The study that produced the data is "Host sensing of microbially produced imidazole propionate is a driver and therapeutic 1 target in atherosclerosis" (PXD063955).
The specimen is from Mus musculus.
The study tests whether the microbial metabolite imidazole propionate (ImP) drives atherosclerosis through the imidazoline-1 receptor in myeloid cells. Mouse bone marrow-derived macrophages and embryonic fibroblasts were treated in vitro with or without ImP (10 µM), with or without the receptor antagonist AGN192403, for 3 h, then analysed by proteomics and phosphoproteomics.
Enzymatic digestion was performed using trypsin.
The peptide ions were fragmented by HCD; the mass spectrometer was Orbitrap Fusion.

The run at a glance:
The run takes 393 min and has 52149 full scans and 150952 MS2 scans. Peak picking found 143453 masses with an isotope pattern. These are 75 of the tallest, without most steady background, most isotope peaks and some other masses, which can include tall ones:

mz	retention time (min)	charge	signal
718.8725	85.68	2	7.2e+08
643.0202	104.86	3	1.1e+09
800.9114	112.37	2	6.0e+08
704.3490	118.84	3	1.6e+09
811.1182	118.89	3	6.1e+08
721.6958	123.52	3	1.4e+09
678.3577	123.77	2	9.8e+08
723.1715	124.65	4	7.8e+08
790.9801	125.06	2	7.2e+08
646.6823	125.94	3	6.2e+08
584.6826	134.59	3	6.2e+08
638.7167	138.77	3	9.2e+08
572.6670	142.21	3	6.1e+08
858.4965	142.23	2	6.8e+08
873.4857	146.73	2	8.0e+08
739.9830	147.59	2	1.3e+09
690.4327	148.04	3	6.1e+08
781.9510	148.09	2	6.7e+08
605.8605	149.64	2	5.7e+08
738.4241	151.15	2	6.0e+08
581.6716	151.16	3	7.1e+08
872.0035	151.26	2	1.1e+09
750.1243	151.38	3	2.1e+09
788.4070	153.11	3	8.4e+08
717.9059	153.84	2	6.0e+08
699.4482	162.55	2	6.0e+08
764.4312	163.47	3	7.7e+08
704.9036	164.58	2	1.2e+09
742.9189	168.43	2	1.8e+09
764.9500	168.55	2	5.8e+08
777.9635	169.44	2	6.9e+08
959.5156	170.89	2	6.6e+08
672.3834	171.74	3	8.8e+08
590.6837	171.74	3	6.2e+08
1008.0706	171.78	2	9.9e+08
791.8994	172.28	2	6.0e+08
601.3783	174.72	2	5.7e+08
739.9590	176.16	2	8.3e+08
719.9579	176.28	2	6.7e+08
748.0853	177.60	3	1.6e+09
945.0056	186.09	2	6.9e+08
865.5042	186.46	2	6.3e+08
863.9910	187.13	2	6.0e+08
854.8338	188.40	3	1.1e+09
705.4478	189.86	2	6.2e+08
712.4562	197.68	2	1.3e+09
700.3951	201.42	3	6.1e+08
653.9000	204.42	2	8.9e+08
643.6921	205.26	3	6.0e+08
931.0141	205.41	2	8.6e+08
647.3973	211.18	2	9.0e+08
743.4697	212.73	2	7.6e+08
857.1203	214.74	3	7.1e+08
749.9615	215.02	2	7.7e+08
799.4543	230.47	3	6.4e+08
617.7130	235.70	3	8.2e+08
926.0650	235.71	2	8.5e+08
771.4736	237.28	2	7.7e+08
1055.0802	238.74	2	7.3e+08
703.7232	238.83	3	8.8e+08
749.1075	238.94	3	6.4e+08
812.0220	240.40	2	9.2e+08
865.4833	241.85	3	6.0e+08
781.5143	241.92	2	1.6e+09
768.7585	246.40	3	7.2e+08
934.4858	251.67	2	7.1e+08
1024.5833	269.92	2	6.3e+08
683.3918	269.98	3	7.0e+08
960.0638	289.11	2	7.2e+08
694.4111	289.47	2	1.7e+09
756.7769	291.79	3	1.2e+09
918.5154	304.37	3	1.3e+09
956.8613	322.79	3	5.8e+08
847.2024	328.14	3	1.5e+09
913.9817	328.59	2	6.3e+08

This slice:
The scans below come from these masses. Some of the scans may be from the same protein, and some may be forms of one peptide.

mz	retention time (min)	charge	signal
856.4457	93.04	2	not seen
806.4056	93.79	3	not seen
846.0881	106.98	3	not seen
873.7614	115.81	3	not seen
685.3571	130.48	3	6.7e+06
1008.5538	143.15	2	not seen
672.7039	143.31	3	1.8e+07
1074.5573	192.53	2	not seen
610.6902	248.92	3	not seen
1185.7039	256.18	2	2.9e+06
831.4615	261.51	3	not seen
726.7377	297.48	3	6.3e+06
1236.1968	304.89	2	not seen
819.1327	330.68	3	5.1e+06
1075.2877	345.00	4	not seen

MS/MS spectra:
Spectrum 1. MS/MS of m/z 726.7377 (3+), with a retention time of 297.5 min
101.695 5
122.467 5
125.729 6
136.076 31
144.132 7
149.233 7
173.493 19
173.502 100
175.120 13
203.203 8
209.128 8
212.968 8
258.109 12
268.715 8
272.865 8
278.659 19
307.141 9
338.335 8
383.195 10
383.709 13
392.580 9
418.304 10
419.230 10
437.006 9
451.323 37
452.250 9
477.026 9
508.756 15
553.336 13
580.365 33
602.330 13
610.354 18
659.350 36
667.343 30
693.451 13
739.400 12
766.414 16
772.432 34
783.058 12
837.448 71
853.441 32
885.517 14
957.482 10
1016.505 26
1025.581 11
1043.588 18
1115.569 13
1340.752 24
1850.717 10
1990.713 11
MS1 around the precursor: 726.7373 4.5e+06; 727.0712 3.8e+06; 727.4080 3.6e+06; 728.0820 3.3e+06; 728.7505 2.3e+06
Marked peaks: 136.076 immonium Y, 451.323 y1, 553.336 b2, 580.365 y2, 610.354 b3, 693.451 y3, 739.400 b4, 853.441 b5, 1016.505 b6, 1115.569 b7
Peptide: (+304.21)-TFGENYVQELLEK(+304.21)
ID confidence: 99%
Likely interfering peptide: (+304.21)-M(+15.99)SQVAPSLSALIGEAVGAR, 3+, precursor 726.40. Ions: 175.120 y1, 602.330 y6, 659.350 y7, 667.343 b3, 766.414 b4, 772.432 y8, 837.448 b5, 885.517 y9, 1043.588 y11, 1340.752 y14

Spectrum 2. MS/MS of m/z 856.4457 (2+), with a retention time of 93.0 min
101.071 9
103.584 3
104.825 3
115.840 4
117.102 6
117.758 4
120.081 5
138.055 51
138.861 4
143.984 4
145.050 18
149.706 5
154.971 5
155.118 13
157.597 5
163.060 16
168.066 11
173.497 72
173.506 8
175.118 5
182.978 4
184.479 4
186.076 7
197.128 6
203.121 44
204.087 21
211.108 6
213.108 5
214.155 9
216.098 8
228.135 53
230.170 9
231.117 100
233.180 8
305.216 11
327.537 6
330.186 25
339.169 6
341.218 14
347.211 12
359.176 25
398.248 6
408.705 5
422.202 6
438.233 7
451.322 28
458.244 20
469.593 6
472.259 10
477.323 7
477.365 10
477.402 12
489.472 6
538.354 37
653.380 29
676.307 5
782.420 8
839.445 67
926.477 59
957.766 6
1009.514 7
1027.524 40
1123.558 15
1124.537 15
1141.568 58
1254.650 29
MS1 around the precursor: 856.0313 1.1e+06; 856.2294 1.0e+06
Marked peaks: 101.071 immonium Q, 203.121 a2, 213.108 b2-H2O, 216.098 int(NT), 228.135 int(VQ), 231.117 b2, 305.216 tag ion, 330.186 b3, 341.218 int(VQI), 359.176 int(MVQ), 451.322 y1, 458.244 b4, 472.259 int(MVQI), 538.354 y2, 653.380 y3, 782.420 y4, 839.445 y5, 926.477 y6, 1009.514 y7-H2O, 1027.524 y7, 1123.558 y8-H2O, 1124.537 y8-NH3, 1141.568 y8, 1254.650 y9
Peptide: VMVQINTSGEDSK(+304.21)
ID confidence: 99%

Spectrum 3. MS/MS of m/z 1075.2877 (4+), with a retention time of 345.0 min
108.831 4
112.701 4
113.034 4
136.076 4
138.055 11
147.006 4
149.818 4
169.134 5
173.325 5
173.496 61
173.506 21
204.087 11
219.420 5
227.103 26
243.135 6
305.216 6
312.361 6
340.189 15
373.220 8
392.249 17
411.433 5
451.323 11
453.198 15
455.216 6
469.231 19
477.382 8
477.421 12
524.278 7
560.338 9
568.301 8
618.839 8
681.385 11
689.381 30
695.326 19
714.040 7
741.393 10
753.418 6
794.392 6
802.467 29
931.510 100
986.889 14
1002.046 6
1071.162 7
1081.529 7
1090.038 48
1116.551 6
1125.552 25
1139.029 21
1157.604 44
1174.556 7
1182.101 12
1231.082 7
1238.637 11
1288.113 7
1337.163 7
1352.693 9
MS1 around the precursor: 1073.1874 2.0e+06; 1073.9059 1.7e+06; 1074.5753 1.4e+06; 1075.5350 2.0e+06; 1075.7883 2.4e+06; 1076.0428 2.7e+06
Marked peaks: 227.103 int(EP), 243.135 int(EL), 305.216 tag ion, 340.189 int(LEP), 373.220 y3, 392.249 b1, 453.198 int(EPEP), 455.216 int(PVEE), 469.231 int(ELEP), 560.338 b3, 568.301 int(PELEV), 681.385 int(PELEVL), 689.381 b4, 695.326 int(PEPELE), 741.393 y14-H3PO4++, 802.467 b5, 931.510 b6, 1090.038 y21-H3PO4++, 1125.552 y22-H3PO4++, 1139.029 y21++, 1157.604 b8, 1174.556 y22++, 1182.101 y23-H3PO4++, 1231.082 y23++, 1238.637 y24-H3PO4++, 1337.163 y25++, 1352.693 y26-H3PO4++
Peptide: (+304.21)-SPAELEPEPELEVLLAPVEEAGDADEGTVTRPLS(+79.97)PTR
ID confidence: 70%
Not ruled out: (+304.21)-SPAELEPEPELEVLLAPVEEAGDADEGTVT(+79.97)RPLSPTR (5%); (+304.21)-SPAELEPEPELEVLLAPVEEAGDADEGT(+79.97)VTRPLSPTR (5%)
The peaks do not settle the modification site.

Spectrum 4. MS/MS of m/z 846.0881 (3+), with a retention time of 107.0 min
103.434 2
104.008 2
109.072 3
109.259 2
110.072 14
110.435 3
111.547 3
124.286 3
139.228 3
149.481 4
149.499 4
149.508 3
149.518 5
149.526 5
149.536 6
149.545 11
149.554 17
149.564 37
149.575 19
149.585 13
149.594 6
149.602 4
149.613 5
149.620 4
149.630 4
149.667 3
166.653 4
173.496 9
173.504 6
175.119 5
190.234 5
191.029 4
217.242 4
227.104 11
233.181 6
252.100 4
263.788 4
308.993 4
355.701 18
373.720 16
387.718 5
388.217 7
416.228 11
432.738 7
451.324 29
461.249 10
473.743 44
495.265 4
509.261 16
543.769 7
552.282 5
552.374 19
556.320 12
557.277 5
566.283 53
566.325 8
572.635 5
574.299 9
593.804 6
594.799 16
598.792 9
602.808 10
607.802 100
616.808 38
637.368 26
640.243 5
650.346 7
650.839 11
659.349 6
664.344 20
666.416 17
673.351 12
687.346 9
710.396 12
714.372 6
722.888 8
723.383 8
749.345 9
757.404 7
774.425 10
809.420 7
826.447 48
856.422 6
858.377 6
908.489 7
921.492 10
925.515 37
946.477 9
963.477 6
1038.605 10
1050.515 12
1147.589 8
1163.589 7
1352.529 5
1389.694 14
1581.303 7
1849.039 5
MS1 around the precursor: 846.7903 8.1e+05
Marked peaks: 110.072 immonium H, 175.119 y1, 355.701 b5++, 432.738 b7++, 461.249 b8++, 556.320 b3, 574.299 b10++, 687.346 b12++, 710.396 b5, 749.345 y7, 856.422 y17-H2O++, 921.492 b8, 963.477 y9, 1050.515 y10, 1147.589 b10, 1163.589 y11, 1389.694 y13
Peptide: (+304.21)-HGGPGPGGPEPELSTITEGSEAR
ID confidence: 90%

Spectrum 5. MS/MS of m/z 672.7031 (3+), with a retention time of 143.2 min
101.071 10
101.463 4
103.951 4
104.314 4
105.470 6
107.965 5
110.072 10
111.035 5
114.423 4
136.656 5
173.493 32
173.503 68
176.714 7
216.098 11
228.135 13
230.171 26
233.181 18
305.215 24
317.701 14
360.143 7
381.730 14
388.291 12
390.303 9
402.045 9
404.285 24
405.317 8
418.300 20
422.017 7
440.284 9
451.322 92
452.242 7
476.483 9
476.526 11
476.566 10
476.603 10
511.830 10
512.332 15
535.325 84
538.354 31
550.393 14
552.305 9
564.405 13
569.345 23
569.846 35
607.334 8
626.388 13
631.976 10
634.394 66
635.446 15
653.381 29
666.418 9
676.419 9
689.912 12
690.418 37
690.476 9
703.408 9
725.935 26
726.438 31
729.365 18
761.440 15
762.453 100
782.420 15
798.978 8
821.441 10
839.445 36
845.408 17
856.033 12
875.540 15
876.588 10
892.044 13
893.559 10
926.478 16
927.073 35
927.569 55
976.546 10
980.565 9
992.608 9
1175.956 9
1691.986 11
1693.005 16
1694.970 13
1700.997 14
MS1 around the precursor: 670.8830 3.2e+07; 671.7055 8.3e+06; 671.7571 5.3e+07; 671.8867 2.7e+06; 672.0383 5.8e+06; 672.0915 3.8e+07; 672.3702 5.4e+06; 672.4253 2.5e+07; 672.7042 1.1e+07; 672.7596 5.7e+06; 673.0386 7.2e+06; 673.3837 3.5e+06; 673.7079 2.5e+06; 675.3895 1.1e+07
Compared with scan 2, this peptide measures about 304.21 Da heavier. Recurring here: scan 2's y1, y2, y3, y4, y5 and y6. Shifted by that mass: scan 2's b2 to 535.325, b3 to 634.394, b4 to 762.453.
Marked peaks: 101.071 immonium Q, 305.215 tag ion, 404.285 b1, 451.322 y1, 535.325 b2, 538.354 y2, 634.394 b3, 653.381 y3, 762.453 b4, 782.420 y4, 821.441 y5-H2O, 839.445 y5, 875.540 b5, 926.478 y6
Peptide: (+304.21)-VMVQINTSGEDSK(+304.21)
ID confidence: 99%

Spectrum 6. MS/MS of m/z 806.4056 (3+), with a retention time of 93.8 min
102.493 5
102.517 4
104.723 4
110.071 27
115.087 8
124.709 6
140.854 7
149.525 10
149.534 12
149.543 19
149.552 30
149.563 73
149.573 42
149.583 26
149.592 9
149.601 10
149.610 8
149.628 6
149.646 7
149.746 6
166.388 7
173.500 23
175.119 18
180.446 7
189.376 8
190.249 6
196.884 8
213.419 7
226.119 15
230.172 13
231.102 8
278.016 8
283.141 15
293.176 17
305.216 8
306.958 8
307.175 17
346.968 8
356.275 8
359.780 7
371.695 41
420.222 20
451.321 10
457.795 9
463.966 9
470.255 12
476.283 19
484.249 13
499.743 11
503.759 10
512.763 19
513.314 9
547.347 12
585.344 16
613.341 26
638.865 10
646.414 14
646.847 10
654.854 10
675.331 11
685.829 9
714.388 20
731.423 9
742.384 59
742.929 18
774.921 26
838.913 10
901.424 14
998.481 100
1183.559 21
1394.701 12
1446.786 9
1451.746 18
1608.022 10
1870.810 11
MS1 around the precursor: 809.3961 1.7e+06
Marked peaks: 110.071 immonium H, 175.119 y1, 283.141 int(PQG), 305.216 tag ion, 307.175 b4++, 371.695 b5++, 420.222 b6++, 476.283 b3, 484.249 b7++, 499.743 y8++, 503.759 b8-H2O++, 512.763 b8++, 585.344 a4, 613.341 b4, 675.331 y5, 714.388 a5, 742.384 b5, 901.424 y7, 998.481 y8, 1183.559 y10
Peptide: (+304.21)-GGGHEPQGPLGQPPEEELER
ID confidence: 99%

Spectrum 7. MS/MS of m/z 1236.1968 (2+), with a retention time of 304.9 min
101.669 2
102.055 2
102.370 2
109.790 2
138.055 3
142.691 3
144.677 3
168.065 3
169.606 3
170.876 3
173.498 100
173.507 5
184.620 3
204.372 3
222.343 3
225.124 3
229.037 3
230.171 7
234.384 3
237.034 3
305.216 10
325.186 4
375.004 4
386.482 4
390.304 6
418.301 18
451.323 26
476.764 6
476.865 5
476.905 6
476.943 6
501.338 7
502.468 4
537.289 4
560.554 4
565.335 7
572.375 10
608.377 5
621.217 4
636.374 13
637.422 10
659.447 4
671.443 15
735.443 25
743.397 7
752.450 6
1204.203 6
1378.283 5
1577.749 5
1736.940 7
Marked peaks: 102.055 immonium E, 305.216 tag ion, 325.186 int(PNL), 390.304 a1, 418.301 b1, 451.323 y1, 501.338 b2-CH4SO, 565.335 b2, 572.375 b3-CH4SO, 608.377 a3, 636.374 b3, 637.422 y3, 671.443 b4-CH4SO, 735.443 b4, 752.450 y4, 1204.203 precursor-CH4SO++, 1736.940 y13
Peptide: (+304.21)-LM(+15.99)AVPNLSMLETVDSVK(+304.21)
ID confidence: 90%

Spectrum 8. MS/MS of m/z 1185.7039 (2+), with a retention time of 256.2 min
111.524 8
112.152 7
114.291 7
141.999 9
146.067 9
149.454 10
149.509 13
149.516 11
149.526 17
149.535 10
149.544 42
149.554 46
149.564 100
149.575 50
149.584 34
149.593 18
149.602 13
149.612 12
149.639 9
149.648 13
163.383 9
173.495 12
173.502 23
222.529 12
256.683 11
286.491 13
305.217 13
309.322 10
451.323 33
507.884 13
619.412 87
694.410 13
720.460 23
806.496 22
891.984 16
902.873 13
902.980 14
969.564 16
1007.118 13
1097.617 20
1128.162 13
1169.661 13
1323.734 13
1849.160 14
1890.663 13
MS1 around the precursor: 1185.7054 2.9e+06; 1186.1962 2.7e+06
Marked peaks: nothing assigned
Peptide: no reliable match

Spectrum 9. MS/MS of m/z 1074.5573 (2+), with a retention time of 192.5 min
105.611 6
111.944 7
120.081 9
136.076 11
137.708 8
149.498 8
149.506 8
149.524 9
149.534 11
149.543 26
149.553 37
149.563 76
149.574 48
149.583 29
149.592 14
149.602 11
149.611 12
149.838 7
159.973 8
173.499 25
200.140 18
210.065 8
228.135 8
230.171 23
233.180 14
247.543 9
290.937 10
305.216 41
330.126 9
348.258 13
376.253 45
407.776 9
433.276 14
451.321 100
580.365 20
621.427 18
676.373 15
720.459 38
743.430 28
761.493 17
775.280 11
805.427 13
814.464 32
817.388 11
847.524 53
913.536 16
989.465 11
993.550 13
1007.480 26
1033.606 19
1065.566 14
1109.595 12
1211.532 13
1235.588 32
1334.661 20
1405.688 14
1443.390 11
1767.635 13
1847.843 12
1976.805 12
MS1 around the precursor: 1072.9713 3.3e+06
Marked peaks: 136.076 immonium Y, 305.216 tag ion, 348.258 a1, 376.253 b1, 451.321 y1, 580.365 y2, 676.373 b3, 743.430 y3, 805.427 b4, 814.464 y4, 913.536 y5, 989.465 b6-H2O, 1007.480 b6, 1065.566 precursor-H2O++, 1235.588 b8, 1334.661 b9, 1405.688 b10
Peptide: (+304.21)-AWNESDLDVAYEK(+304.21)
ID confidence: 99%

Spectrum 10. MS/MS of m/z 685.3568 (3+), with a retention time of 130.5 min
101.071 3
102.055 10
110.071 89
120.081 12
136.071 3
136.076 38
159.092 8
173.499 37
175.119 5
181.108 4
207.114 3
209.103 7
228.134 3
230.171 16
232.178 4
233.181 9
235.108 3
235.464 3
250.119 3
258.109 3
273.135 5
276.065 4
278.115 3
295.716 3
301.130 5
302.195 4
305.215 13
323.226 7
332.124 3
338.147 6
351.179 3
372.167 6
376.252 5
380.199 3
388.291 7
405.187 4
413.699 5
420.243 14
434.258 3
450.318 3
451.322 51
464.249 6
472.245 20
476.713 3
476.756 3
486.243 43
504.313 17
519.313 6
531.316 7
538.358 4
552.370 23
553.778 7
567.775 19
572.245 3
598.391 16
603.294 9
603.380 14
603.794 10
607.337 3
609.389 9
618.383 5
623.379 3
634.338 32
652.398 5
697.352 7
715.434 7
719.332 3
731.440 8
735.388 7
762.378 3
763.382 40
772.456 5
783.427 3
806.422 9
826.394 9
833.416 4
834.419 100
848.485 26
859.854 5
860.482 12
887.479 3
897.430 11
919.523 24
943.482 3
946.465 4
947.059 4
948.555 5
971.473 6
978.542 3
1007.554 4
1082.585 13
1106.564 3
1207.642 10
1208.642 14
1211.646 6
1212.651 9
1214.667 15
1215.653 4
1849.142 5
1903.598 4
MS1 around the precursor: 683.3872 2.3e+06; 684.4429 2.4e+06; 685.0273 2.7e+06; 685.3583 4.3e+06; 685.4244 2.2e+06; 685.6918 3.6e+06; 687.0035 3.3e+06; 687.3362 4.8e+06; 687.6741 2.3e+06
Marked peaks: 101.071 immonium Q, 102.055 immonium E, 120.081 immonium F, 136.076 immonium Y, 305.215 tag ion, 376.252 b1, 451.322 y1, 504.313 b2, 552.370 y2, 603.380 b3, 609.389 y3, 731.440 b4, 772.456 y4, 860.482 b5, 887.479 y5, 1007.554 b6
Peptide: (+304.21)-AQVQEFC(+57.02)DYGTK(+304.21)
ID confidence: 99%
Likely interfering peptide: (+304.21)-DVDEAHYAYSFK(+304.21), 3+, precursor 685.02. Ions: 519.313 b2, 598.391 y2, 634.338 b3, 763.382 b4, 834.419 b5, 848.485 y4, 919.523 y5, 971.473 b6, 1082.585 y6

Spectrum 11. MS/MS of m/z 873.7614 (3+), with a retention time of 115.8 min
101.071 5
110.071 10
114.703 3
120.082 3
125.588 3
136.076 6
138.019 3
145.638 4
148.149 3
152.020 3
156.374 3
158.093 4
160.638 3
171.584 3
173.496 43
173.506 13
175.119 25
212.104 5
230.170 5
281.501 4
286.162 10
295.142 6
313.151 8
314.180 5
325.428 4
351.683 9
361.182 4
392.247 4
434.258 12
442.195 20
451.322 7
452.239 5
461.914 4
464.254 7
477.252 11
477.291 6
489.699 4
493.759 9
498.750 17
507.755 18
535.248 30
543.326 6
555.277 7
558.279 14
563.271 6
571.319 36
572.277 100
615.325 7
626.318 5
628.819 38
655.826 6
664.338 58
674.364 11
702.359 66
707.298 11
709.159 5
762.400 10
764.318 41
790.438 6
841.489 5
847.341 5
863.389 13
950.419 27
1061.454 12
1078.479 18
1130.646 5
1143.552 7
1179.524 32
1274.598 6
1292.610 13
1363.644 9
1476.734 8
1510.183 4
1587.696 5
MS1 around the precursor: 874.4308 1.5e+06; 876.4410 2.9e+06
Marked peaks: 101.071 immonium Q, 110.071 immonium H, 158.093 y1-NH3, 175.119 y1, 286.162 b2++, 295.142 int(PSQ-H2O), 313.151 int(PSQ), 351.683 b3++, 361.182 y3, 434.258 b1, 442.195 int(PSQE), 498.750 b6-H2O++, 507.755 b6++, 535.248 y5, 543.326 a2, 555.277 int(PSQEL), 563.271 b7-H2O++, 571.319 b2, 572.277 b7++, 626.318 int(PSQELA), 628.819 b8++, 655.826 b9-NH3++, 664.338 b9++, 674.364 a3, 702.359 b3, 707.298 y7, 762.400 b11-H2O++, 764.318 y8, 863.389 y9, 950.419 y10, 1061.454 y11-NH3, 1078.479 y11, 1143.552 b7, 1179.524 y12, 1274.598 y13-H2O, 1292.610 y13, 1363.644 y14, 1476.734 y15
Peptide: (+304.21)-EHMPSQELALTQSVGGDSSADR
ID confidence: 99%

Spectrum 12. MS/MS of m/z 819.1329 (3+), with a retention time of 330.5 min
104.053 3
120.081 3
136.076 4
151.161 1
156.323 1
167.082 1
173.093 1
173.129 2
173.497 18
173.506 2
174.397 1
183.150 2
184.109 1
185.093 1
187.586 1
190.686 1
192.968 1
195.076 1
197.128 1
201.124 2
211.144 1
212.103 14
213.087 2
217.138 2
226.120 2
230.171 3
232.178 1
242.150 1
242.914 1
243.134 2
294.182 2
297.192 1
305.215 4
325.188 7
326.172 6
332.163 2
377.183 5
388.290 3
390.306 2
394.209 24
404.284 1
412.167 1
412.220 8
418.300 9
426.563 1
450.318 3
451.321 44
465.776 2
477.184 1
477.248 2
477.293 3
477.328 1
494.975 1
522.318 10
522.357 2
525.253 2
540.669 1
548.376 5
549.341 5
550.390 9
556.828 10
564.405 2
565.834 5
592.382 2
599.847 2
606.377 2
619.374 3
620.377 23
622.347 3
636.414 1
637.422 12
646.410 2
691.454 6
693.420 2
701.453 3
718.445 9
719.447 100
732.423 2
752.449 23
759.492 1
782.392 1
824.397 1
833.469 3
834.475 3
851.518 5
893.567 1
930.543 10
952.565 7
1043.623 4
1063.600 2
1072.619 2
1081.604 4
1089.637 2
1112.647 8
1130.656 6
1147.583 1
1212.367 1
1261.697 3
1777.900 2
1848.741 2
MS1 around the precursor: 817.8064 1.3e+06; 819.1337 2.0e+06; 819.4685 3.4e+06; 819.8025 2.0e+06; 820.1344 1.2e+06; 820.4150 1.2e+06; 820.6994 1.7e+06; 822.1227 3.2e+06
Relative to scan 7, this peptide measures about 16.00 Da lighter. Shared peaks include that scan's b1, y1, y3 and y4. Moved by the same mass: scan 7's b2 to 549.341, b3 to 620.377, b4 to 719.447.
Marked peaks: 104.053 immonium M, 173.129 int(LS-CO), 184.109 int(PN-CO), 197.128 int(VP), 201.124 int(LS), 212.103 int(PN), 243.134 int(LE), 305.215 tag ion, 325.188 int(PNL), 332.163 int(LSM), 390.306 a1, 412.220 int(PNLS), 418.300 b1, 451.321 y1, 549.341 b2, 550.390 y2, 592.382 a3, 620.377 b3, 637.422 y3, 691.454 a4, 719.447 b4, 752.449 y4, 851.518 y5, 930.543 b6, 952.565 y6, 1043.623 b7, 1063.600 y7-H2O, 1081.604 y7, 1112.647 b8-H2O, 1130.656 b8, 1261.697 b9
Peptide: (+304.21)-LMAVPNLSMLETVDSVK(+304.21)
ID confidence: 99%

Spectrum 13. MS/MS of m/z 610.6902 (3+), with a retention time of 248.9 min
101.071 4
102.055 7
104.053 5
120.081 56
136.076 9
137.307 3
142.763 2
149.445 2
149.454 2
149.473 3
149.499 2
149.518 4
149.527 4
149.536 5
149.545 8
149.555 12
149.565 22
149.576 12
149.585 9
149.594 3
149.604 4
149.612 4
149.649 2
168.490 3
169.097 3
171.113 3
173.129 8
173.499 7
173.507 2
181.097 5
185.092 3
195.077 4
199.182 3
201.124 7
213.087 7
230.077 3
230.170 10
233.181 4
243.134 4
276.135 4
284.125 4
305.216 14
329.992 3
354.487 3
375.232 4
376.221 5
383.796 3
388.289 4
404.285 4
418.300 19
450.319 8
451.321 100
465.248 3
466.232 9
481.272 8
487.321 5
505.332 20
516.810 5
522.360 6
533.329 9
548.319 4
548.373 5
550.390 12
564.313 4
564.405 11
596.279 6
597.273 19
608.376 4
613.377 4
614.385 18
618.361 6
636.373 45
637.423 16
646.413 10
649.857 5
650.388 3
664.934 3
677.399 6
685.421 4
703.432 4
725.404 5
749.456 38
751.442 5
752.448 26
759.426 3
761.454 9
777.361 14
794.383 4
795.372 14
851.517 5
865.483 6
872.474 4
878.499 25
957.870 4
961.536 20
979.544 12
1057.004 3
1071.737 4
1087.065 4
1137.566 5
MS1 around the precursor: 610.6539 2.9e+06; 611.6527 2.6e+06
Against scan 12, the neutral mass is about 625.33 Da lighter. Shared peaks include that scan's b1, y1, y2, y3, y4 and y5. Shifted by that mass: scan 12's b8 to 505.332 (b2 here), b9 to 636.373 (b3 here).
Marked peaks: 102.055 immonium E, 104.053 immonium M, 305.216 tag ion, 418.300 b1, 451.321 y1, 487.321 b2-H2O, 505.332 b2, 550.390 y2, 608.376 a3, 618.361 b3-H2O, 636.373 b3, 637.423 y3, 749.456 b4, 752.448 y4, 851.517 y5, 878.499 b5, 961.536 b6-H2O, 979.544 b6
Peptide: (+304.21)-LSMLETVDSVK(+304.21)
ID confidence: 99%

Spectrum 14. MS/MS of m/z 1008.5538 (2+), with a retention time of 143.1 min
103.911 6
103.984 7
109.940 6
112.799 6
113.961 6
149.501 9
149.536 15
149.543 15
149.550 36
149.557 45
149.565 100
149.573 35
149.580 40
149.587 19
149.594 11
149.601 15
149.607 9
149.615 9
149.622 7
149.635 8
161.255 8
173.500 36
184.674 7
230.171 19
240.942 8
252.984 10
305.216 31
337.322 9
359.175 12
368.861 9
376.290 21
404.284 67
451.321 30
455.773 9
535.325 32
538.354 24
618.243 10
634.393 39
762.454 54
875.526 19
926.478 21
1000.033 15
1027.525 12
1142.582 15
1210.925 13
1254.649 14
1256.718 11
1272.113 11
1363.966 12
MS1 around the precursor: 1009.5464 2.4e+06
The same neutral mass as scan 5, at another charge and at about the same time. Shared peaks include that scan's b1, b2, b3, b4, y1, y2 and y6.
Marked peaks: 305.216 tag ion, 359.175 int(MVQ), 376.290 a1, 404.284 b1, 451.321 y1, 535.325 b2, 538.354 y2, 634.393 b3, 762.454 b4, 926.478 y6, 1000.033 precursor-NH3++, 1027.525 y7, 1254.649 y9
Peptide: (+304.21)-VMVQINTSGEDSK(+304.21)
ID confidence: 99%

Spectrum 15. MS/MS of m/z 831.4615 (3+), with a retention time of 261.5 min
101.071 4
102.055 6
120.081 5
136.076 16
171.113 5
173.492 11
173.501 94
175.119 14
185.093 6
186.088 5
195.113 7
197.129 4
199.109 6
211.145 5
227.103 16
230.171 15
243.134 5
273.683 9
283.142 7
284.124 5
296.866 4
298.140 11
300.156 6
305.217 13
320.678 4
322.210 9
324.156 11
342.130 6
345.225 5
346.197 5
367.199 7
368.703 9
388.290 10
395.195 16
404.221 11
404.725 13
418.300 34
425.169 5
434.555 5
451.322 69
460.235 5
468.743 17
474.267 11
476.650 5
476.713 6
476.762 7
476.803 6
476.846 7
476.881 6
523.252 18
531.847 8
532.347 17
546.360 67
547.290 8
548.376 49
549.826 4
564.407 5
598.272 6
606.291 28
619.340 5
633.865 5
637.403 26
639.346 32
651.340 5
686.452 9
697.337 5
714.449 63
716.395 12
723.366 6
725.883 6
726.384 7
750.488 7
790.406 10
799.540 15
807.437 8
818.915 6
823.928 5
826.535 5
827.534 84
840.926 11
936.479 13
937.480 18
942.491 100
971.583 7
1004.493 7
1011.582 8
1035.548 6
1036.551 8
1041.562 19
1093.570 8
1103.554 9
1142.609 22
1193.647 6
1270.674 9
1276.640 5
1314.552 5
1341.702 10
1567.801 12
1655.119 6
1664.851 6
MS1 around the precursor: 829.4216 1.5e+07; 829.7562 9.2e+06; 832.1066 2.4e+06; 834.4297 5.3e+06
Marked peaks: 101.071 immonium Q, 102.055 immonium E, 175.119 y1, 298.140 int(PEA), 300.156 int(EVA), 305.217 tag ion, 324.156 int(PPE), 345.225 y3, 395.195 int(PPEA), 418.300 b1, 474.267 y4, 523.252 int(PPEAQ), 546.360 b2, 598.272 int(PELEE), 686.452 a4, 714.449 b4, 716.395 y6, 799.540 a5, 823.928 y15-H2O++, 827.534 b5, 942.491 y8, 1041.562 y9, 1142.609 y10, 1270.674 y11, 1341.702 y12, 1567.801 y14, 1664.851 y15
Peptide: (+304.21)-LQPALPPEAQTVPELEEVAR as its M+1 isotope
ID confidence: 99%

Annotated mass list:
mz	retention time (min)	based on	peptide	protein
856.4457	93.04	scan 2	VMVQINTSGEDSK(+304.21)	Plpbp
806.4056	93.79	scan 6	(+304.21)-GGGHEPQGPLGQPPEEELER	Trip6
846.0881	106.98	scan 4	(+304.21)-HGGPGPGGPEPELSTITEGSEAR	Ppp1r13l
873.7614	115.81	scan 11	(+304.21)-EHMPSQELALTQSVGGDSSADR	Mettl3
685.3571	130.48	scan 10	(+304.21)-AQVQEFC(+57.02)DYGTK(+304.21)	Mettl3
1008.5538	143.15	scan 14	(+304.21)-VMVQINTSGEDSK(+304.21)	Plpbp
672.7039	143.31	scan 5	(+304.21)-VMVQINTSGEDSK(+304.21)	Plpbp
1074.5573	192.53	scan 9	(+304.21)-AWNESDLDVAYEK(+304.21)	Ppp1r13l
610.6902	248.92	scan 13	(+304.21)-LSMLETVDSVK(+304.21)	Plpbp
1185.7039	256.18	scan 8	no label	-
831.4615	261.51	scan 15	(+304.21)-LQPALPPEAQTVPELEEVAR as its M+1 isotope	Ppp1r13l
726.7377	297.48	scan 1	(+304.21)-TFGENYVQELLEK(+304.21)	Plpbp
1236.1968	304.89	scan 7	(+304.21)-LM(+15.99)AVPNLSMLETVDSVK(+304.21)	Plpbp
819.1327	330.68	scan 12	(+304.21)-LMAVPNLSMLETVDSVK(+304.21)	Plpbp
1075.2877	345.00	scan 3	(+304.21)-SPAELEPEPELEVLLAPVEEAGDADEGTVTRPLS(+79.97)PTR (site uncertain)	Ppp1r13l

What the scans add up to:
- Scans 1, 2, 5, 7, 12, 13 and 14: 4 peptides of Pyridoxal phosphate homeostasis protein (Plpbp, Q9Z2Y8). These scans cover residues 64-76, 105-121 and 141-153 of its 274 residues.
- Scans 3, 4, 9 and 15: 4 peptides of RelA-associated inhibitor (Ppp1r13l, Q5I1X5). These scans cover residues 248-260, 452-508 and 550-572 of its 824 residues.
- Scans 10 and 11: 2 peptides of N(6)-adenosine-methyltransferase catalytic subunit METTL3 (Mettl3, Q8C3P7). These scans cover residues 270-281 and 346-367 of its 580 residues.